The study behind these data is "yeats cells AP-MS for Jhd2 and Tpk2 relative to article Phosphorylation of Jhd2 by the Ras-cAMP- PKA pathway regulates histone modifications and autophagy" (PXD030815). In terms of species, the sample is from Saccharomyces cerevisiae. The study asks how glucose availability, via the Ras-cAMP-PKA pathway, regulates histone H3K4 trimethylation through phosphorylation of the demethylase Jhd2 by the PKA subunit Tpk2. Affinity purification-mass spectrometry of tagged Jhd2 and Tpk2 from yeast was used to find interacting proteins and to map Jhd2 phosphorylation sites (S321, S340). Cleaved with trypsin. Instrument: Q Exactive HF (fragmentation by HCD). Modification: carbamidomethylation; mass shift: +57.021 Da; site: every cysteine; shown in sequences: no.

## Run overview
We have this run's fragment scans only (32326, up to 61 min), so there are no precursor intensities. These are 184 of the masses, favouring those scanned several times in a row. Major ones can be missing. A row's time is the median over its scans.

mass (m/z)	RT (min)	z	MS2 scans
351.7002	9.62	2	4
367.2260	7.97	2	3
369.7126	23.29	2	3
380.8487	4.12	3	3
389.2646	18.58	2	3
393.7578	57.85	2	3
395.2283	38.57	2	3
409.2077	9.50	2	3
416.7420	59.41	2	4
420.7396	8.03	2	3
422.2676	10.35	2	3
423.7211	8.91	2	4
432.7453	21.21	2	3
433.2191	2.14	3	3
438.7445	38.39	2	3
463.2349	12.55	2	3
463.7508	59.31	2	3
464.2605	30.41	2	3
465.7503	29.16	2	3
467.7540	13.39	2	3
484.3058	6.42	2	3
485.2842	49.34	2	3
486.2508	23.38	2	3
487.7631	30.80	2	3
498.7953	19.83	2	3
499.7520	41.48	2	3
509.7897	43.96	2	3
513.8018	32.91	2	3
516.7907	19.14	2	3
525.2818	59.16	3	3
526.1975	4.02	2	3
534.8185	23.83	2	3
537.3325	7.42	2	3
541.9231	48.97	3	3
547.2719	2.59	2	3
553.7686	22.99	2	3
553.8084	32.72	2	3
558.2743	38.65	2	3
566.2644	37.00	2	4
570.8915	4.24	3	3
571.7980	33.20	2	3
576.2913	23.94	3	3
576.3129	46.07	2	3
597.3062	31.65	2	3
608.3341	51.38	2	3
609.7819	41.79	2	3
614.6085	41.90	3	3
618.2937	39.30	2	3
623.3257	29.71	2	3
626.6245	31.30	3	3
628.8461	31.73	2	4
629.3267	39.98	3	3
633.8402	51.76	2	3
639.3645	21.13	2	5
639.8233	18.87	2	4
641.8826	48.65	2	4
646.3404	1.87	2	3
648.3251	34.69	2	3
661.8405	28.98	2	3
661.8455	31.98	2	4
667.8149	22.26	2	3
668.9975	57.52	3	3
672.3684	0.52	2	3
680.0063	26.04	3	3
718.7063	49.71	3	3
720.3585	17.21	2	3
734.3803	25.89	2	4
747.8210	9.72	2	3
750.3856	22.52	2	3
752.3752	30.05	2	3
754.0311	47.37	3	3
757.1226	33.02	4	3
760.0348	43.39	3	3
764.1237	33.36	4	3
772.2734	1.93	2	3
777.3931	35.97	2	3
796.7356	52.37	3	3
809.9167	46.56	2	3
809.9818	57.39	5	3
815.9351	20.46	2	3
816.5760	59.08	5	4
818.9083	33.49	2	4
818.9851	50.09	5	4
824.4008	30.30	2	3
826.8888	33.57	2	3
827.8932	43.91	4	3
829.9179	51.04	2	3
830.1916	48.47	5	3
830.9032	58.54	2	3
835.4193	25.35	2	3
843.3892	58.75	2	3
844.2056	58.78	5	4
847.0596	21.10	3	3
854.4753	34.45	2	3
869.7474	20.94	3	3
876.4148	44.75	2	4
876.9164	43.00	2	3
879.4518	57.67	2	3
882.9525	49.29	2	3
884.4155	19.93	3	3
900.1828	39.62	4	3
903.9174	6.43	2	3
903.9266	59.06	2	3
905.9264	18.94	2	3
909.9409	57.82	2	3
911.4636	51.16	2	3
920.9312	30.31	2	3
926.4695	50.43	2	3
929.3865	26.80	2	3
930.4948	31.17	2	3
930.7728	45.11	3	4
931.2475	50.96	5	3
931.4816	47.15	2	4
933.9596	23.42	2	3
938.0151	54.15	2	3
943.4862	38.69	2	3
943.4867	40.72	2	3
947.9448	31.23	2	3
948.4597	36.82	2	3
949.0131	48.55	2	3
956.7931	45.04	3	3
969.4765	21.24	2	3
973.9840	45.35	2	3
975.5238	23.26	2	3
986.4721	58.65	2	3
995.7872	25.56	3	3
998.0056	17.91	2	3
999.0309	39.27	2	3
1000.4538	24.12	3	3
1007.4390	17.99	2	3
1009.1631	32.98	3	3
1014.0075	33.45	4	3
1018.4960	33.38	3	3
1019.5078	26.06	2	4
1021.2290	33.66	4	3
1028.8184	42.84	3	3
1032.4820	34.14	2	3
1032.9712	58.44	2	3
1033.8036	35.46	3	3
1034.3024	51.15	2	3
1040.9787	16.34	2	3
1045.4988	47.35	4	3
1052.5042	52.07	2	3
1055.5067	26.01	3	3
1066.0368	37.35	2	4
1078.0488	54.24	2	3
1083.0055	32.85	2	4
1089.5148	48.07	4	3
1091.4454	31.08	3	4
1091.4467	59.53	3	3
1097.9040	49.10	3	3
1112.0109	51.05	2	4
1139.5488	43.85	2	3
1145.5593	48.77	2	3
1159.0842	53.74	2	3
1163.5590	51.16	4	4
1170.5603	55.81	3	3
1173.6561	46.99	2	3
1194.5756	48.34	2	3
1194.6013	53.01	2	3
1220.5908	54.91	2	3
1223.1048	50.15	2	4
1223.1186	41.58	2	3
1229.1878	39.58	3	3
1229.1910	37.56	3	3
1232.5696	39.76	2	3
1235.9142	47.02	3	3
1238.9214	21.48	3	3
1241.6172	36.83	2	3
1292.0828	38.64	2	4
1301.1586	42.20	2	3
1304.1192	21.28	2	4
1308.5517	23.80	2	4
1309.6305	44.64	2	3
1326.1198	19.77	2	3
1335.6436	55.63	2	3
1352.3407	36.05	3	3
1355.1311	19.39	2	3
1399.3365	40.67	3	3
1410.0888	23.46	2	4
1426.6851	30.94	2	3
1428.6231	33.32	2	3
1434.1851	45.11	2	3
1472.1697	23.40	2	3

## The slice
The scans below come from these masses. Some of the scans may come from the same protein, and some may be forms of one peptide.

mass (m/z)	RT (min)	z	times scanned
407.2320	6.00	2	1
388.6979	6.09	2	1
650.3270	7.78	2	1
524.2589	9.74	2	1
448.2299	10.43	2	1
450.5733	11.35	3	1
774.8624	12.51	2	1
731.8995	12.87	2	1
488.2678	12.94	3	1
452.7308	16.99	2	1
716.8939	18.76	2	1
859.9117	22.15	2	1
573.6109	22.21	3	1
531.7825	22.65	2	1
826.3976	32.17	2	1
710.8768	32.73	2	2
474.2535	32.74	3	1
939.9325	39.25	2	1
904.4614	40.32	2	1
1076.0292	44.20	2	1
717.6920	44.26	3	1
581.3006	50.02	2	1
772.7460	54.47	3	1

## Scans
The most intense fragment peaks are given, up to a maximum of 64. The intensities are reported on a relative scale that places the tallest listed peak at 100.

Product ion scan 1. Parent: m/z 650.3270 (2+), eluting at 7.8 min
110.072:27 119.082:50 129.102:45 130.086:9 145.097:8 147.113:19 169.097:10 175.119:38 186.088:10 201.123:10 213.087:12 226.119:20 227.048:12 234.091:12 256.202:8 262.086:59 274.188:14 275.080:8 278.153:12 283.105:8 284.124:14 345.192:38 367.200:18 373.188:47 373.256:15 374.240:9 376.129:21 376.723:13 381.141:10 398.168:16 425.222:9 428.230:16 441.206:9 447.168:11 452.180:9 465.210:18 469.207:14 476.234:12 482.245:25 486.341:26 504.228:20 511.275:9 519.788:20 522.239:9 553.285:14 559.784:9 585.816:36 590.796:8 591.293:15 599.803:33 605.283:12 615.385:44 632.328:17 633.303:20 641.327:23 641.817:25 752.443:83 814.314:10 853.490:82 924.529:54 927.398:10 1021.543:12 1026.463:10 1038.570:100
Assignment: TCNATHELVVR
Chance of being right: 0.99
Assigned peaks:
175.119: y1
274.188: y2
373.256: y3
486.341: y4
615.385: y5
752.443: y6
376.723: y6++
853.490: y7
924.529: y8
1038.570: y9
519.788: y9++
599.803: y10++
262.086: b2
376.129: b3
447.168: b4
814.314: b7
927.398: b8
1026.463: b9
1021.543: y9-NH3
511.275: y9-NH3++
590.796: y10-H2O++
591.293: y10-NH3++
234.091: a2
641.327: parent-H2O++
641.817: parent-NH3++
186.088: internal NA
275.080: internal CN
110.072: H immonium

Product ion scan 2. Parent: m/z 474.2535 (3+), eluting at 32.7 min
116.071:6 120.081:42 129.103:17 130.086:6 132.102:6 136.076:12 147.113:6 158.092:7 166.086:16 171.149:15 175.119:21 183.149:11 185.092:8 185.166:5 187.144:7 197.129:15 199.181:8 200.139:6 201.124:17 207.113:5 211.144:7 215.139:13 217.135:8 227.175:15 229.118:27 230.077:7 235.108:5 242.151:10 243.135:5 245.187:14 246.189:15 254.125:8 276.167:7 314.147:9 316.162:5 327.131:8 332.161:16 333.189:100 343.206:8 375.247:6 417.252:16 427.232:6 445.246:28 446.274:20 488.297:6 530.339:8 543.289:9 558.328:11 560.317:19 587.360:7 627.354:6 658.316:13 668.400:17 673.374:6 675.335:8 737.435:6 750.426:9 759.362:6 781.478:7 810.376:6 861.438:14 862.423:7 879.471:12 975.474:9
Assignment: IPSFLSTDNIGTR
Chance of being right: 0.99
Assigned peaks:
175.119: y1
276.167: y2
333.189: y3
446.274: y4
560.317: y5
211.144: b2
445.246: b4
558.328: b5
861.438: b8
975.474: b9
158.092: y1-NH3
316.162: y3-NH3
543.289: y5-NH3
658.316: y6-NH3
759.362: y7-NH3
427.232: b4-H2O
627.354: b6-H2O
183.149: a2
417.252: a4
530.339: a5
185.092: internal PS
201.124: internal LS
207.113: internal SF-CO
230.077: internal DN
235.108: internal SF
332.161: internal PSF
120.081: F immonium

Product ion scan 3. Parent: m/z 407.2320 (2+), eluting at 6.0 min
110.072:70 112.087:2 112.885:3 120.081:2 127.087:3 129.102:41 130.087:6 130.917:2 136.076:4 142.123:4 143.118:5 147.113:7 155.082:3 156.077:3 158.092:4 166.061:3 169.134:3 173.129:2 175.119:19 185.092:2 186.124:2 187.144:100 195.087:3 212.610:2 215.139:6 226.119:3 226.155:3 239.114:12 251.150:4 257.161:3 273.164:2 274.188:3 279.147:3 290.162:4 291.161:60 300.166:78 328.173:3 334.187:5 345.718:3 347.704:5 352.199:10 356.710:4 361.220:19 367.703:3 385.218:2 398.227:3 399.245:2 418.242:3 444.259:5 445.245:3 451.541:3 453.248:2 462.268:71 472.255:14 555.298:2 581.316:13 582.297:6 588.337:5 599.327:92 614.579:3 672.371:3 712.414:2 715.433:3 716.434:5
Assignment: TIHTSVR
Chance of being right: 0.99
Assigned peaks:
175.119: y1
274.188: y2
361.220: y3
462.268: y4
599.327: y5
300.166: y5++
712.414: y6
356.710: y6++
215.139: b2
352.199: b3
453.248: b4
158.092: y1-NH3
257.161: y2-NH3
444.259: y4-H2O
445.245: y4-NH3
581.316: y5-H2O
582.297: y5-NH3
291.161: y5-H2O++
347.704: y6-H2O++
334.187: b3-H2O
187.144: a2
398.227: parent-H2O++
239.114: internal HT
251.150: internal IH
110.072: H immonium
112.087: R-NH3 immonium

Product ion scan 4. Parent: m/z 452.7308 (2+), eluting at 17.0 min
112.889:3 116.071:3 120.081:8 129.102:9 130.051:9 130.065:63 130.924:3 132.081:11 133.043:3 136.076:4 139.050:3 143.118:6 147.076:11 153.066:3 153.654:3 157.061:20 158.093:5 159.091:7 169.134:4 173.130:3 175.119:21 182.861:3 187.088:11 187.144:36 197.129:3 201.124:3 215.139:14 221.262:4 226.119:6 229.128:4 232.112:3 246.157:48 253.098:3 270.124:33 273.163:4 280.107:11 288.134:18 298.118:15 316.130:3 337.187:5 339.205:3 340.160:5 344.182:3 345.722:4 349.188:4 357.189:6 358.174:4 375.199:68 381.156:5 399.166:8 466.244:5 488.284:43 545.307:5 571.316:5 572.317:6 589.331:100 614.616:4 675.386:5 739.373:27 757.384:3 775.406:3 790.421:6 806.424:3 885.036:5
Assignment: EWTIEAR
Chance of being right: 0.99
Assigned peaks:
175.119: y1
246.157: y2
375.199: y3
488.284: y4
589.331: y5
775.406: y6
316.130: b2
158.093: y1-NH3
229.128: y2-NH3
357.189: y3-H2O
358.174: y3-NH3
571.316: y5-H2O
298.118: b2-H2O
399.166: b3-H2O
288.134: a2
187.144: internal TI-CO
197.129: internal TI-H2O
215.139: internal TI
344.182: internal TIE
159.091: W immonium

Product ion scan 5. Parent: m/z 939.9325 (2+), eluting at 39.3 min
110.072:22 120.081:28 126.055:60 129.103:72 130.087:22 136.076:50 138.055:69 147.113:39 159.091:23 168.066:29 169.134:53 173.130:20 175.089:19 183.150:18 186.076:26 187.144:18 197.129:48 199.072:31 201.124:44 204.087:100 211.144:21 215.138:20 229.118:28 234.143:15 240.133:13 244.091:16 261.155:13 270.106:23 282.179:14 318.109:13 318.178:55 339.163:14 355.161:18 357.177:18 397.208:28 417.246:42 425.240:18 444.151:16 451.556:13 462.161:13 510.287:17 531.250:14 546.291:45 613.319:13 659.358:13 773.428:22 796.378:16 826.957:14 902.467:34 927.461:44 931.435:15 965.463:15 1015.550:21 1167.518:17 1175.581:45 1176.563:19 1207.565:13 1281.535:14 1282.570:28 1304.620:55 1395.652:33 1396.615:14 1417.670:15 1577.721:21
Assignment: MADGSIECIENIEVGNK
Chance of being right: 0.99
Assigned peaks:
147.113: y1
261.155: y2
318.178: y3
417.246: y4
546.291: y5
773.428: y7
902.467: y8
1015.550: y9
1175.581: y10
1304.620: y11
318.109: b3
462.161: b5
129.103: y1-H2O
130.087: y1-NH3
444.151: b5-H2O
175.089: a2
931.435: parent-NH3++
357.177: internal IEN

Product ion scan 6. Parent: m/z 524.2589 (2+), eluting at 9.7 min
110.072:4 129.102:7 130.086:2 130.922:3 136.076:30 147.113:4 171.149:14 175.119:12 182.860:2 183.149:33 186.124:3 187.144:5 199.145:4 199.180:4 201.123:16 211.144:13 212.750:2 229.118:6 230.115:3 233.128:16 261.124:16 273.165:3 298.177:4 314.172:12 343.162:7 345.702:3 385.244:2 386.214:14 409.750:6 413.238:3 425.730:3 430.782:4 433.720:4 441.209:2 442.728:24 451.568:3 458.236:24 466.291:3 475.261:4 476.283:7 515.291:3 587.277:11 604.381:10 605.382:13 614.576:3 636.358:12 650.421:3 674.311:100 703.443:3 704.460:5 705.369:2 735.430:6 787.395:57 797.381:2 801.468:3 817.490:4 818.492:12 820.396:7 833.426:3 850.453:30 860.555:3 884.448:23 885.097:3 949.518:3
Assignment: YPISEGPER
Chance of being right: 0.99
Assigned peaks:
175.119: y1
458.236: y4
587.277: y5
674.311: y6
787.395: y7
884.448: y8
442.728: y8++
261.124: b2
441.209: y4-NH3
433.720: y8-H2O++
233.128: a2
183.149: internal PI-CO
201.123: internal IS
211.144: internal PI
298.177: internal PIS
136.076: Y immonium

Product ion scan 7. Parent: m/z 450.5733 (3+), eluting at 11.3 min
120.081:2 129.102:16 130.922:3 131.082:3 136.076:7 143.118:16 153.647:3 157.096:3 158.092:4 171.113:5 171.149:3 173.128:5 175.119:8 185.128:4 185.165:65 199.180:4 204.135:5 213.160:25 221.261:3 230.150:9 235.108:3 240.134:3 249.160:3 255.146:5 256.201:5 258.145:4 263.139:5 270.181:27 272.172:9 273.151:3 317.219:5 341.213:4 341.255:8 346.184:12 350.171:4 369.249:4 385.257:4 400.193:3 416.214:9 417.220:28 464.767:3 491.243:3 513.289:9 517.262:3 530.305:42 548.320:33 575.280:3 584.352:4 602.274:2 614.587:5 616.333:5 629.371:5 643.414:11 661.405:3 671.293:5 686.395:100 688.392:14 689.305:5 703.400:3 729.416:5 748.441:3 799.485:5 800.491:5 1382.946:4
Assignment: KEESQSIYIPR
Chance of being right: 0.99
Assigned peaks:
175.119: y1
272.172: y2
385.257: y3
548.320: y4
661.405: y5
748.441: y6
258.145: b2
602.274: b5
689.305: b6
158.092: y1-NH3
255.146: y2-NH3
240.134: b2-H2O
671.293: b6-H2O
230.150: a2
136.076: Y immonium

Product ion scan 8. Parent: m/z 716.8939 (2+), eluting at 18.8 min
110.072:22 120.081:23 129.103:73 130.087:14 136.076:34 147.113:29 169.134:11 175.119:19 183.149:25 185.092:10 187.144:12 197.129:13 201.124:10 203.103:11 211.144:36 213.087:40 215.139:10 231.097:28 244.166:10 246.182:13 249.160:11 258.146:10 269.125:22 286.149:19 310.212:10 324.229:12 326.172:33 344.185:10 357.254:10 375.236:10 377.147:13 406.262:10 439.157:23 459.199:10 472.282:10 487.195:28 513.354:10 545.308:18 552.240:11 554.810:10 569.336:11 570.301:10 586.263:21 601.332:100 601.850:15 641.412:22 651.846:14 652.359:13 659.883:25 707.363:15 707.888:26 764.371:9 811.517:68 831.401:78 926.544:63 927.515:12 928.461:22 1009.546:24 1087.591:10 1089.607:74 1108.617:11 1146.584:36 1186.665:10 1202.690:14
Assignment: ETIYDGIQRPLK
Chance of being right: 0.99
Assigned peaks:
147.113: y1
357.254: y3
513.354: y4
641.412: y5
811.517: y7
406.262: y7++
926.544: y8
1089.607: y9
545.308: y9++
1202.690: y10
601.850: y10++
231.097: b2
344.185: b3
129.103: y1-H2O
130.087: y1-NH3
213.087: b2-H2O
326.172: b3-H2O
203.103: a2
707.888: parent-H2O++
136.076: Y immonium

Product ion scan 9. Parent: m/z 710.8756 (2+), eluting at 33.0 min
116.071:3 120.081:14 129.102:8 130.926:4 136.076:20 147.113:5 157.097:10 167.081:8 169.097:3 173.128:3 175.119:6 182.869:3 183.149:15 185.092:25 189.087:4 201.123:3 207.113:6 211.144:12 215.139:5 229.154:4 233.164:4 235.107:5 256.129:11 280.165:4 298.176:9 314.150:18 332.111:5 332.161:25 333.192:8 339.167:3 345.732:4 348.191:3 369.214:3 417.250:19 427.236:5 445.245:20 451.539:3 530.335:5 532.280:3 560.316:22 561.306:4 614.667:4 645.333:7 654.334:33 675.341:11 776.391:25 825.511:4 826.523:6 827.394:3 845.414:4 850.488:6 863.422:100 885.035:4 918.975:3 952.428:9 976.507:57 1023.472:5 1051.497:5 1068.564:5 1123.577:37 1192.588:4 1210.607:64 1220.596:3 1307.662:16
Same neutral mass as scan 2, in a different charge state and at about the same time. Shared peaks include that scan's b2, b4, y1, y3 and y5.
Assignment: IPSFLSTDNIGTR
Chance of being right: 0.99
Assigned peaks:
175.119: y1
333.192: y3
560.316: y5
675.341: y6
776.391: y7
863.422: y8
976.507: y9
1123.577: y10
1210.607: y11
1307.662: y12
654.334: y12++
211.144: b2
298.176: b3
445.245: b4
845.414: y8-H2O
1192.588: y11-H2O
645.333: y12-H2O++
280.165: b3-H2O
427.236: b4-H2O
183.149: a2
417.250: a4
157.097: internal PS-CO
167.081: internal PS-H2O
173.128: internal LS-CO
185.092: internal PS
189.087: internal ST
201.123: internal LS
207.113: internal SF-CO
235.107: internal SF
314.150: internal PSF-H2O
332.161: internal PSF
348.191: internal SFL
532.280: internal PSFLS
120.081: F immonium

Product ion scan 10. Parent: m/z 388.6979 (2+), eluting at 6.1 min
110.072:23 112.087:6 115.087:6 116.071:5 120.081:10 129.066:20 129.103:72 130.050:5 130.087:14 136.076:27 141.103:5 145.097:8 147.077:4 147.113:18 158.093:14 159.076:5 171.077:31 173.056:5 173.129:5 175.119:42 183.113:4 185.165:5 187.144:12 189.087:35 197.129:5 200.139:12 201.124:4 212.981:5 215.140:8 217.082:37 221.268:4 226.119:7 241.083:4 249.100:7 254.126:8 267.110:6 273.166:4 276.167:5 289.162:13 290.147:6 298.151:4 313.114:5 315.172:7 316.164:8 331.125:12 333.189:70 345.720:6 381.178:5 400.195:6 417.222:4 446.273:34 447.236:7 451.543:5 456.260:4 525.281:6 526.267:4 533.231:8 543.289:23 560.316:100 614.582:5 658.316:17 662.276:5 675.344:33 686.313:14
Compared with scan 9, this peptide measures about 644.36 Da lighter. Recurring here: that scan's y1, y3, y5 and y6.
Assignment: TDNIGTR
Chance of being right: 0.99
Assigned peaks:
175.119: y1
276.167: y2
333.189: y3
446.273: y4
560.316: y5
675.344: y6
217.082: b2
331.125: b3
158.093: y1-NH3
316.164: y3-NH3
543.289: y5-NH3
658.316: y6-NH3
313.114: b3-H2O
189.087: a2
159.076: internal GT
112.087: R-NH3 immonium

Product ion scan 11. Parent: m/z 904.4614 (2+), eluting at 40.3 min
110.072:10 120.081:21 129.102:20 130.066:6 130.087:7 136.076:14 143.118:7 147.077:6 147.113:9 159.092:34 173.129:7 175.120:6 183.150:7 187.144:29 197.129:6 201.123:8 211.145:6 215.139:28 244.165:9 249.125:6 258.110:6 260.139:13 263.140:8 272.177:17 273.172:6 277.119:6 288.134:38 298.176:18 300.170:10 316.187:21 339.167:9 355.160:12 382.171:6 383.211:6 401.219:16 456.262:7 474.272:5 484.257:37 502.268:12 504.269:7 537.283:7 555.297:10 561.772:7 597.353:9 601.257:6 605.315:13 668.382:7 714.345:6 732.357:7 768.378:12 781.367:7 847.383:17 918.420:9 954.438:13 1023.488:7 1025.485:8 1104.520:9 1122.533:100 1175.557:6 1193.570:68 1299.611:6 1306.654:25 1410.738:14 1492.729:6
Assignment: TITWIAPAGEYTLDEK
Chance of being right: 0.99
Assigned peaks:
147.113: y1
504.269: y4
605.315: y5
768.378: y6
954.438: y8
1025.485: y9
1122.533: y10
561.772: y10++
1193.570: y11
1306.654: y12
1492.729: y13
215.139: b2
316.187: b3
502.268: b4
129.102: y1-H2O
130.087: y1-NH3
1104.520: y10-H2O
1175.557: y11-H2O
197.129: b2-H2O
298.176: b3-H2O
484.257: b4-H2O
668.382: b6-H2O
187.144: a2
474.272: a4
258.110: internal AGE
260.139: internal TW-CO
272.177: internal WI-CO
288.134: internal TW
300.170: internal WI
355.160: internal PAGE
383.211: internal ITW-H2O
401.219: internal ITW
136.076: Y immonium
159.092: W immonium

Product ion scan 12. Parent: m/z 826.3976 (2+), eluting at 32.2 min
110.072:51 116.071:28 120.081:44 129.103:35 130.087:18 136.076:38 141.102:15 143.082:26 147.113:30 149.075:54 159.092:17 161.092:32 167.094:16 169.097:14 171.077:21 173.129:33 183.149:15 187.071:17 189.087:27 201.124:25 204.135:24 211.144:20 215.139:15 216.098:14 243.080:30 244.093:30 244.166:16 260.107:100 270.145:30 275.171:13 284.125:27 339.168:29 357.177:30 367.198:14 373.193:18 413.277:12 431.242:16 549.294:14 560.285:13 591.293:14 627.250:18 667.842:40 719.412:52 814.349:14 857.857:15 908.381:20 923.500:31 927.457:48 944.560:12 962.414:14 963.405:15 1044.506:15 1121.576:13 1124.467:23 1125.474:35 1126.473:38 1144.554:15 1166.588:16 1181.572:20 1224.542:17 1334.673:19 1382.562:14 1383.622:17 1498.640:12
Assignment: GEMPADQGFPAYLGAK
Chance of being right: 0.75
Assigned peaks:
147.113: y1
275.171: y3
719.412: y7
923.500: y9
1166.588: y11
1334.673: y13
667.842: y13++
187.071: b2
129.103: y1-H2O
130.087: y1-NH3
201.124: y2-NH3
284.125: internal PAD
120.081: F immonium
136.076: Y immonium

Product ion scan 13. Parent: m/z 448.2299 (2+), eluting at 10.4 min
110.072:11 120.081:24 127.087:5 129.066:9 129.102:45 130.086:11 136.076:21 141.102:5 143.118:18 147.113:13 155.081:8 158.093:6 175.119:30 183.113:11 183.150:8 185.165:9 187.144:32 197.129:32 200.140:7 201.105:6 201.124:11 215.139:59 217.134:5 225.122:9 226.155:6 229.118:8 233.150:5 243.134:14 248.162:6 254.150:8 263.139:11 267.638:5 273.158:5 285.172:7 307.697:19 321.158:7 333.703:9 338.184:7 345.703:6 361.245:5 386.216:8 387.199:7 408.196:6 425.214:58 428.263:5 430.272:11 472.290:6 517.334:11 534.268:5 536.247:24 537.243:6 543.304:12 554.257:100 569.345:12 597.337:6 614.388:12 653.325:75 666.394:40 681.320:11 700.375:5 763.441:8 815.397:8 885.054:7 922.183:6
Assignment: ELVESYR
Chance of being right: 0.99
Assigned peaks:
175.119: y1
338.184: y2
425.214: y3
554.257: y4
653.325: y5
243.134: b2
158.093: y1-NH3
321.158: y2-NH3
536.247: y4-H2O
225.122: b2-H2O
215.139: a2
201.124: internal VE-CO
229.118: internal VE
136.076: Y immonium

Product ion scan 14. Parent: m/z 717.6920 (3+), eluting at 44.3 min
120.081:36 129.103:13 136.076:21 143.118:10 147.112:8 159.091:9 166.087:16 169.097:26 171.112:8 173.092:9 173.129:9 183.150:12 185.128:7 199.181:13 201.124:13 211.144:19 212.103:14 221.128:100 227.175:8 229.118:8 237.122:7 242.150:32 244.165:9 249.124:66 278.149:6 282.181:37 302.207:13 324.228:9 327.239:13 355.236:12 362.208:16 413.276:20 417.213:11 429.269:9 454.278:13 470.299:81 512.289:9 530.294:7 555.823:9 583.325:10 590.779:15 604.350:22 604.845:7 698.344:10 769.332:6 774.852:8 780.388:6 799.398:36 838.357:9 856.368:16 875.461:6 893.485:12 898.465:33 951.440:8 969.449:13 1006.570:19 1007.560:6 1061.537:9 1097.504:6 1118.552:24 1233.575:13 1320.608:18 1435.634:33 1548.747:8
Assignment: TFLAGLIDSDGYVTDEHGIK
Chance of being right: 0.99
Assigned peaks:
147.112: y1
454.278: y4
583.325: y5
698.344: y6
799.398: y7
898.465: y8
1061.537: y9
1118.552: y10
1233.575: y11
1320.608: y12
1435.634: y13
249.124: b2
362.208: b3
129.103: y1-H2O
221.128: a2
143.118: internal GL-CO
171.112: internal GL
173.129: internal VT-CO
185.128: internal LA
199.181: internal LI-CO
201.124: internal VT
227.175: internal LI
229.118: internal ID
242.150: internal LAG
355.236: internal LAGL
120.081: F immonium
136.076: Y immonium

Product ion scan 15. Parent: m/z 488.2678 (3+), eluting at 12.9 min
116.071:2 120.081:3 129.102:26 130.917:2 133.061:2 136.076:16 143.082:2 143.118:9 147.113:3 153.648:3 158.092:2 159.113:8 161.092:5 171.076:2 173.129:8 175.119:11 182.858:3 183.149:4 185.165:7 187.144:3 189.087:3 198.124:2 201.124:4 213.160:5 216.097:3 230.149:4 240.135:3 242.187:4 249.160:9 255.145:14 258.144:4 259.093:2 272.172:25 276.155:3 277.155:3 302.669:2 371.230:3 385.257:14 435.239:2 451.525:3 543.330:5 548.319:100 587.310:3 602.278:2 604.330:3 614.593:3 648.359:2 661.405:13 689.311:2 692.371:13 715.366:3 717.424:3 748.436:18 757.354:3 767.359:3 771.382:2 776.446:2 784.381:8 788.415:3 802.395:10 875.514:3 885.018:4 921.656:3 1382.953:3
Relative to scan 7, this peptide measures about 113.08 Da heavier. Shared peaks include that scan's y1, y2, y3, y4, y5 and y6. Shifted by that mass: that scan's b2 to 371.230 (b3 here), b5 to 715.366 (b6 here), b6 to 802.395 (b7 here).
Assignment: IKEESQSIYIPR
Chance of being right: 0.98
Assigned peaks:
175.119: y1
272.172: y2
385.257: y3
548.319: y4
661.405: y5
748.436: y6
242.187: b2
371.230: b3
587.310: b5
715.366: b6
802.395: b7
158.092: y1-NH3
255.145: y2-NH3
784.381: b7-H2O
173.129: internal SI-CO
201.124: internal SI
216.097: internal SQ
230.149: internal KE-CO
240.135: internal KE-H2O
249.160: internal IY-CO
258.144: internal KE
259.093: internal EE
277.155: internal IY
136.076: Y immonium

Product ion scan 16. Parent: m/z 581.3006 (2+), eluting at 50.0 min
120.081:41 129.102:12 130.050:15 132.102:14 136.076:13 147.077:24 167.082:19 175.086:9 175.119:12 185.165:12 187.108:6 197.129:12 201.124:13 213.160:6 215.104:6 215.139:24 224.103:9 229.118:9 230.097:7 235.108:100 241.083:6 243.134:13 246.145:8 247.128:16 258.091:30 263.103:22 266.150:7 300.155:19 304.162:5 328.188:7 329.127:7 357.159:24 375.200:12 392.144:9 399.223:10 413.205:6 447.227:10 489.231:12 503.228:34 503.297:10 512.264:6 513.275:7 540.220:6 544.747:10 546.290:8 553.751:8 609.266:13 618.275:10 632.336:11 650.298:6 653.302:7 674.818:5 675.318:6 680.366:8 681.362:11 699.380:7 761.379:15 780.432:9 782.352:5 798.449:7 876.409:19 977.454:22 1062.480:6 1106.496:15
Assignment: VLDALFPCVQ
Chance of being right: 0.99
Assigned peaks:
147.077: y1
246.145: y2
503.228: y4
650.298: y5
213.160: b2
328.188: b3
399.223: b4
130.050: y1-NH3
229.118: y2-NH3
185.165: a2
120.081: F immonium

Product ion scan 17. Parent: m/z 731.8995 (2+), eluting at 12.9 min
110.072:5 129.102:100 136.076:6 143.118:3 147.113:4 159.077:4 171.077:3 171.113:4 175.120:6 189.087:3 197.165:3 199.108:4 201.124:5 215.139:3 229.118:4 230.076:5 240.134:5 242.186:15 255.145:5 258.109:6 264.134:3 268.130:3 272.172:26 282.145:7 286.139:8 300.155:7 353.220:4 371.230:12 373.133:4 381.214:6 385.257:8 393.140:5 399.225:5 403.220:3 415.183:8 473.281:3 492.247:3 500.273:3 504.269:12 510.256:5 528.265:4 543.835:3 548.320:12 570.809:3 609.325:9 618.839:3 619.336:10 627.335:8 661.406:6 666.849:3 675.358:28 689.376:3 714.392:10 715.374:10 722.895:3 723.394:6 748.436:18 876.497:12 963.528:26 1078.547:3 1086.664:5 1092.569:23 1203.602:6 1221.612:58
Same neutral mass as scan 15, in a different charge state and at about the same time. Recurring here: scan 15's b2, b3, y1, y2, y3, y4, y5 and y6.
Assignment: IKEESQSIYIPR
Chance of being right: 0.99
Assigned peaks:
175.120: y1
272.172: y2
385.257: y3
548.320: y4
661.406: y5
748.436: y6
876.497: y7
963.528: y8
1092.569: y9
1221.612: y10
675.358: y11++
242.186: b2
371.230: b3
500.273: b4
1078.547: b9
255.145: y2-NH3
1203.602: y10-H2O
666.849: y11-NH3++
353.220: b3-H2O
722.895: parent-H2O++
723.394: parent-NH3++
201.124: internal SI
492.247: internal QSIY
136.076: Y immonium

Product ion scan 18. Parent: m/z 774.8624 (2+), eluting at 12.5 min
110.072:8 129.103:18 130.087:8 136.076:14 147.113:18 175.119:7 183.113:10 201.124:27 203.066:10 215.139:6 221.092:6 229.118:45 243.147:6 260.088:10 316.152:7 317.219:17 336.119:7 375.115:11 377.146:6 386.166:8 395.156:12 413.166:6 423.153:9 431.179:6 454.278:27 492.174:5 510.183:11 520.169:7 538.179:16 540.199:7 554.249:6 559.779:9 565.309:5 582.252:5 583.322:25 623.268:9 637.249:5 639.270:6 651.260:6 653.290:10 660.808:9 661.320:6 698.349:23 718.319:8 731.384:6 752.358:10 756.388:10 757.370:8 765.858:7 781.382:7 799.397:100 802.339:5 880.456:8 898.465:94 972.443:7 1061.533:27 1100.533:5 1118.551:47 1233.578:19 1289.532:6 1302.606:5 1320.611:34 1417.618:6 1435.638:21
Against scan 14, the neutral mass is about 602.34 Da lighter. The peaks in common include that scan's y6, y7, y8, y9, y10, y11, y12 and y13.
Assignment: IDSDGYVTDEHGIK
Chance of being right: 0.99
Assigned peaks:
147.113: y1
317.219: y3
454.278: y4
583.322: y5
698.349: y6
799.397: y7
898.465: y8
1061.533: y9
1118.551: y10
559.779: y10++
1233.578: y11
1320.611: y12
660.808: y12++
1435.638: y13
718.319: y13++
229.118: b2
316.152: b3
431.179: b4
651.260: b6
1289.532: b12
129.103: y1-H2O
130.087: y1-NH3
565.309: y5-H2O
781.382: y7-H2O
880.456: y8-H2O
1100.533: y10-H2O
1302.606: y12-H2O
1417.618: y13-H2O
413.166: b4-H2O
201.124: a2
623.268: a6
765.858: parent-H2O++
203.066: internal DS
221.092: internal GY
260.088: internal SDG
336.119: internal DGY
375.115: internal DSDG
423.153: internal SDGY
110.072: H immonium
136.076: Y immonium

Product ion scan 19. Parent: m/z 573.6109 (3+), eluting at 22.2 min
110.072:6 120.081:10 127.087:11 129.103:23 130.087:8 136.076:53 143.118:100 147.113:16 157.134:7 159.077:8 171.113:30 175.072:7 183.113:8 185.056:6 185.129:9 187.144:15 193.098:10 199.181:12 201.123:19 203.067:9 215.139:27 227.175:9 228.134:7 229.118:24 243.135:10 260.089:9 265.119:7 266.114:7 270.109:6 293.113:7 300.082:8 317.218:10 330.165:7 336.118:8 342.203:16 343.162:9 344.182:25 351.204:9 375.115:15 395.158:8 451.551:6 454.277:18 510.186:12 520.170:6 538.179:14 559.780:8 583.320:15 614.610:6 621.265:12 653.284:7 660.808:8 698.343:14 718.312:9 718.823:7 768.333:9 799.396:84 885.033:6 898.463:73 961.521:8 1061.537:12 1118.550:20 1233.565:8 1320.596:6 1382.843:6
Against scan 18, the neutral mass is about 170.10 Da heavier. Shared peaks include that scan's y8, y9, y10, y10++, y11, y12, y12++ and y13++.
Assignment: GLIDSDGYVTDEHGIK
Chance of being right: 0.99
Assigned peaks:
147.113: y1
317.218: y3
454.277: y4
583.320: y5
698.343: y6
799.396: y7
898.463: y8
1061.537: y9
1118.550: y10
559.780: y10++
1233.565: y11
1320.596: y12
660.808: y12++
718.312: y13++
171.113: b2
129.103: y1-H2O
130.087: y1-NH3
143.118: a2
175.072: internal DS-CO
183.113: internal VT-H2O
185.056: internal DS-H2O
199.181: internal LI-CO
201.123: internal VT
203.067: internal DS
227.175: internal LI
229.118: internal ID
260.089: internal SDG
336.118: internal DGY
342.203: internal LID
375.115: internal DSDG
110.072: H immonium
136.076: Y immonium

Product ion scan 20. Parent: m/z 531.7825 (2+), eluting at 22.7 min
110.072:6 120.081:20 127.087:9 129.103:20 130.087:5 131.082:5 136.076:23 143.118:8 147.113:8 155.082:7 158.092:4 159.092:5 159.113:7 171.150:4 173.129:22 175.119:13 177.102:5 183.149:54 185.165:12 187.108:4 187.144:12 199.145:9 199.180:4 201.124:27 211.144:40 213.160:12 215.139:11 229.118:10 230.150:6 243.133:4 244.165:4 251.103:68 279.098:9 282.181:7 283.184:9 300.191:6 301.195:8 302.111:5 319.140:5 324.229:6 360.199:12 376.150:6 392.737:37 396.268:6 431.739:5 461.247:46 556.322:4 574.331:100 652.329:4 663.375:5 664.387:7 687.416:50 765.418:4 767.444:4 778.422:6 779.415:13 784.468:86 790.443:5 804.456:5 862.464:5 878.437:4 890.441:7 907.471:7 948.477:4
Assignment: DYPLLTGQR
Chance of being right: 0.99
Assigned peaks:
175.119: y1
360.199: y3
461.247: y4
574.331: y5
687.416: y6
784.468: y7
392.737: y7++
279.098: b2
376.150: b3
158.092: y1-NH3
556.322: y5-H2O
767.444: y7-NH3
251.103: a2
183.149: internal PL-CO
187.144: internal LT-CO
211.144: internal PL
215.139: internal LT
324.229: internal PLL
136.076: Y immonium

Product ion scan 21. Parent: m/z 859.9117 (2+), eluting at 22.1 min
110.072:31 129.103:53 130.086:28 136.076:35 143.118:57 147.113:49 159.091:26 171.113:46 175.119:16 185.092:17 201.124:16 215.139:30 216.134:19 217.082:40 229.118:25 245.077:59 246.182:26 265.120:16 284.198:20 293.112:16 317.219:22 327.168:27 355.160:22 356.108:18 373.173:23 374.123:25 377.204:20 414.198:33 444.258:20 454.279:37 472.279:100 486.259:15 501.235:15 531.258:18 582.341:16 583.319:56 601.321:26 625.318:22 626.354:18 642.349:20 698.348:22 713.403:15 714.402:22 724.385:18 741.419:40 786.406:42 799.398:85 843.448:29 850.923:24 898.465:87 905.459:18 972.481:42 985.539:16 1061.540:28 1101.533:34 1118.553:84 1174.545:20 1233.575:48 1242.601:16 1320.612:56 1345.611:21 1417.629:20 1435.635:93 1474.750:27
Same neutral mass as scan 19, at another charge and at about the same time. Shared peaks include that scan's y5, y6, y7, y8, y9, y10, y11 and y12.
Assignment: GLIDSDGYVTDEHGIK
Chance of being right: 0.99
Assigned peaks:
147.113: y1
317.219: y3
454.279: y4
583.319: y5
698.348: y6
799.398: y7
898.465: y8
1061.540: y9
1118.553: y10
1233.575: y11
1320.612: y12
1435.635: y13
171.113: b2
284.198: b3
486.259: b5
129.103: y1-H2O
130.086: y1-NH3
1101.533: y10-NH3
1417.629: y13-H2O
143.118: a2
201.124: internal VT
217.082: internal TD
229.118: internal ID
245.077: internal DE
110.072: H immonium
136.076: Y immonium

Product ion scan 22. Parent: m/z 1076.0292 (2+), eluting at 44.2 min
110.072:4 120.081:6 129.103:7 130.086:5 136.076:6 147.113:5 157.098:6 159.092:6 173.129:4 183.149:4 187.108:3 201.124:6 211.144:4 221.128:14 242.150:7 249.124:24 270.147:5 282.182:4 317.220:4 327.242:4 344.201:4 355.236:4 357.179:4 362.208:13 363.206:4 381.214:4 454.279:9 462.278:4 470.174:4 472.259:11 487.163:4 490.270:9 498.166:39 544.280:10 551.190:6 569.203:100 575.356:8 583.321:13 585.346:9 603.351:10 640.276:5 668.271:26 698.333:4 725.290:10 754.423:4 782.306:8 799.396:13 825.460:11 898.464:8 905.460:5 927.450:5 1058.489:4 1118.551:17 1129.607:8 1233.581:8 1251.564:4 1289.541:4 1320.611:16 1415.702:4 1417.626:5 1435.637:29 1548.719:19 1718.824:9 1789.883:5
Same neutral mass as scan 14, at another charge and at about the same time. The peaks in common include that scan's y4, y5, y7, y8, y10, y11, y12 and y13.
Assignment: TFLAGLIDSDGYVTDEHGIK
Chance of being right: 0.99
Assigned peaks:
147.113: y1
317.220: y3
454.279: y4
583.321: y5
799.396: y7
898.464: y8
1118.551: y10
1233.581: y11
1320.611: y12
1435.637: y13
1548.719: y14
1718.824: y16
249.124: b2
362.208: b3
490.270: b5
603.351: b6
129.103: y1-H2O
130.086: y1-NH3
1417.626: y13-H2O
344.201: b3-H2O
472.259: b5-H2O
585.346: b6-H2O
221.128: a2
575.356: a6
173.129: internal VT-CO
201.124: internal VT
242.150: internal LAG
355.236: internal LAGL
110.072: H immonium
120.081: F immonium
136.076: Y immonium

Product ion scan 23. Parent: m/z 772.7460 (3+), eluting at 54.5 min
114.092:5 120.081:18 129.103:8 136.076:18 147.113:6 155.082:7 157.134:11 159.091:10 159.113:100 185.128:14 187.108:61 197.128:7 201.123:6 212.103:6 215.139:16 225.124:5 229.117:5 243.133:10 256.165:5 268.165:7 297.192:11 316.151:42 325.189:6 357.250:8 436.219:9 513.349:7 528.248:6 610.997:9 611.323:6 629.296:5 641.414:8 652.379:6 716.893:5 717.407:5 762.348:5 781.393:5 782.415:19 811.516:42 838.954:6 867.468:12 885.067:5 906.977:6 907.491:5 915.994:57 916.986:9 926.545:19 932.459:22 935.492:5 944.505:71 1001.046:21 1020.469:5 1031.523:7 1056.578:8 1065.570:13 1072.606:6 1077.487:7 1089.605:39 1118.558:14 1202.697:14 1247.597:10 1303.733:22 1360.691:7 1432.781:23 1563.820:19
Relative to scan 8, this peptide measures about 883.44 Da heavier. The peaks in common include scan 8's y1, y3, y4, y5, y7, y8, y9 and y10.
Assignment: SVELGPGLMETIYDGIQRPLK
Chance of being right: 0.99
Assigned peaks:
147.113: y1
357.250: y3
513.349: y4
641.414: y5
811.516: y7
926.545: y8
1089.605: y9
1202.697: y10
1303.733: y11
652.379: y11++
1432.781: y12
716.893: y12++
1563.820: y13
782.415: y13++
838.954: y14++
867.468: y15++
915.994: y16++
944.505: y17++
1001.046: y18++
1065.570: y19++
187.108: b2
316.151: b3
129.103: y1-H2O
935.492: y17-H2O++
159.113: a2
155.082: internal GP
197.128: internal TI-H2O
201.123: internal VE-CO
212.103: internal GPG
215.139: internal TI
225.124: internal EL-H2O
229.117: internal VE
243.133: internal EL
268.165: internal LGP
325.189: internal LGPG
528.248: internal PGLME
629.296: internal PGLMET
136.076: Y immonium

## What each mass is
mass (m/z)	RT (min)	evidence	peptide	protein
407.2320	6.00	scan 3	TIHTSVR	VMA1
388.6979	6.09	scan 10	TDNIGTR	VMA1
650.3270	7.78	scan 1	TCNATHELVVR	VMA1
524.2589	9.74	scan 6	YPISEGPER	VMA1
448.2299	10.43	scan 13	ELVESYR	VMA1
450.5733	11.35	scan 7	KEESQSIYIPR	VMA1
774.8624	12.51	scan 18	IDSDGYVTDEHGIK	VMA1
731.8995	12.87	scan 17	IKEESQSIYIPR	VMA1
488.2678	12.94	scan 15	IKEESQSIYIPR	VMA1
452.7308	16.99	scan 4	EWTIEAR	VMA1
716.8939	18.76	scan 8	ETIYDGIQRPLK	VMA1
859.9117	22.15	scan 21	GLIDSDGYVTDEHGIK	VMA1
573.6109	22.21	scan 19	GLIDSDGYVTDEHGIK	VMA1
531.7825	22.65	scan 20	DYPLLTGQR	VMA1
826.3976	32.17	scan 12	GEMPADQGFPAYLGAK (uncertain)	VMA1, if the peptide is right
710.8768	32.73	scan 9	IPSFLSTDNIGTR	VMA1
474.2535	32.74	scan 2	IPSFLSTDNIGTR	VMA1
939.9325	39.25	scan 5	MADGSIECIENIEVGNK	VMA1
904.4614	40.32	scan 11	TITWIAPAGEYTLDEK	VMA1
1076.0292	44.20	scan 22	TFLAGLIDSDGYVTDEHGIK	VMA1
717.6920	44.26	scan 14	TFLAGLIDSDGYVTDEHGIK	VMA1
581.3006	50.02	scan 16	VLDALFPCVQ	VMA1
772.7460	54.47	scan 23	SVELGPGLMETIYDGIQRPLK	VMA1

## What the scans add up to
- Scans 1, 2, 3, 4, 5, 6, 7, 8, 9, 10, 11, 13, 14, 15, 16, 17, 18, 19, 20, 21, 22 and 23: 18 peptides of V-type proton ATPase catalytic subunit A (VMA1, P17255). These scans cover residues 94-114, 116-127, 182-197, 231-249, 293-309, 357-367, 413-421, 424-430, 439-445, 586-598, 600-619 and 624-630 of its 1071 residues. Scan 12 may belong here too.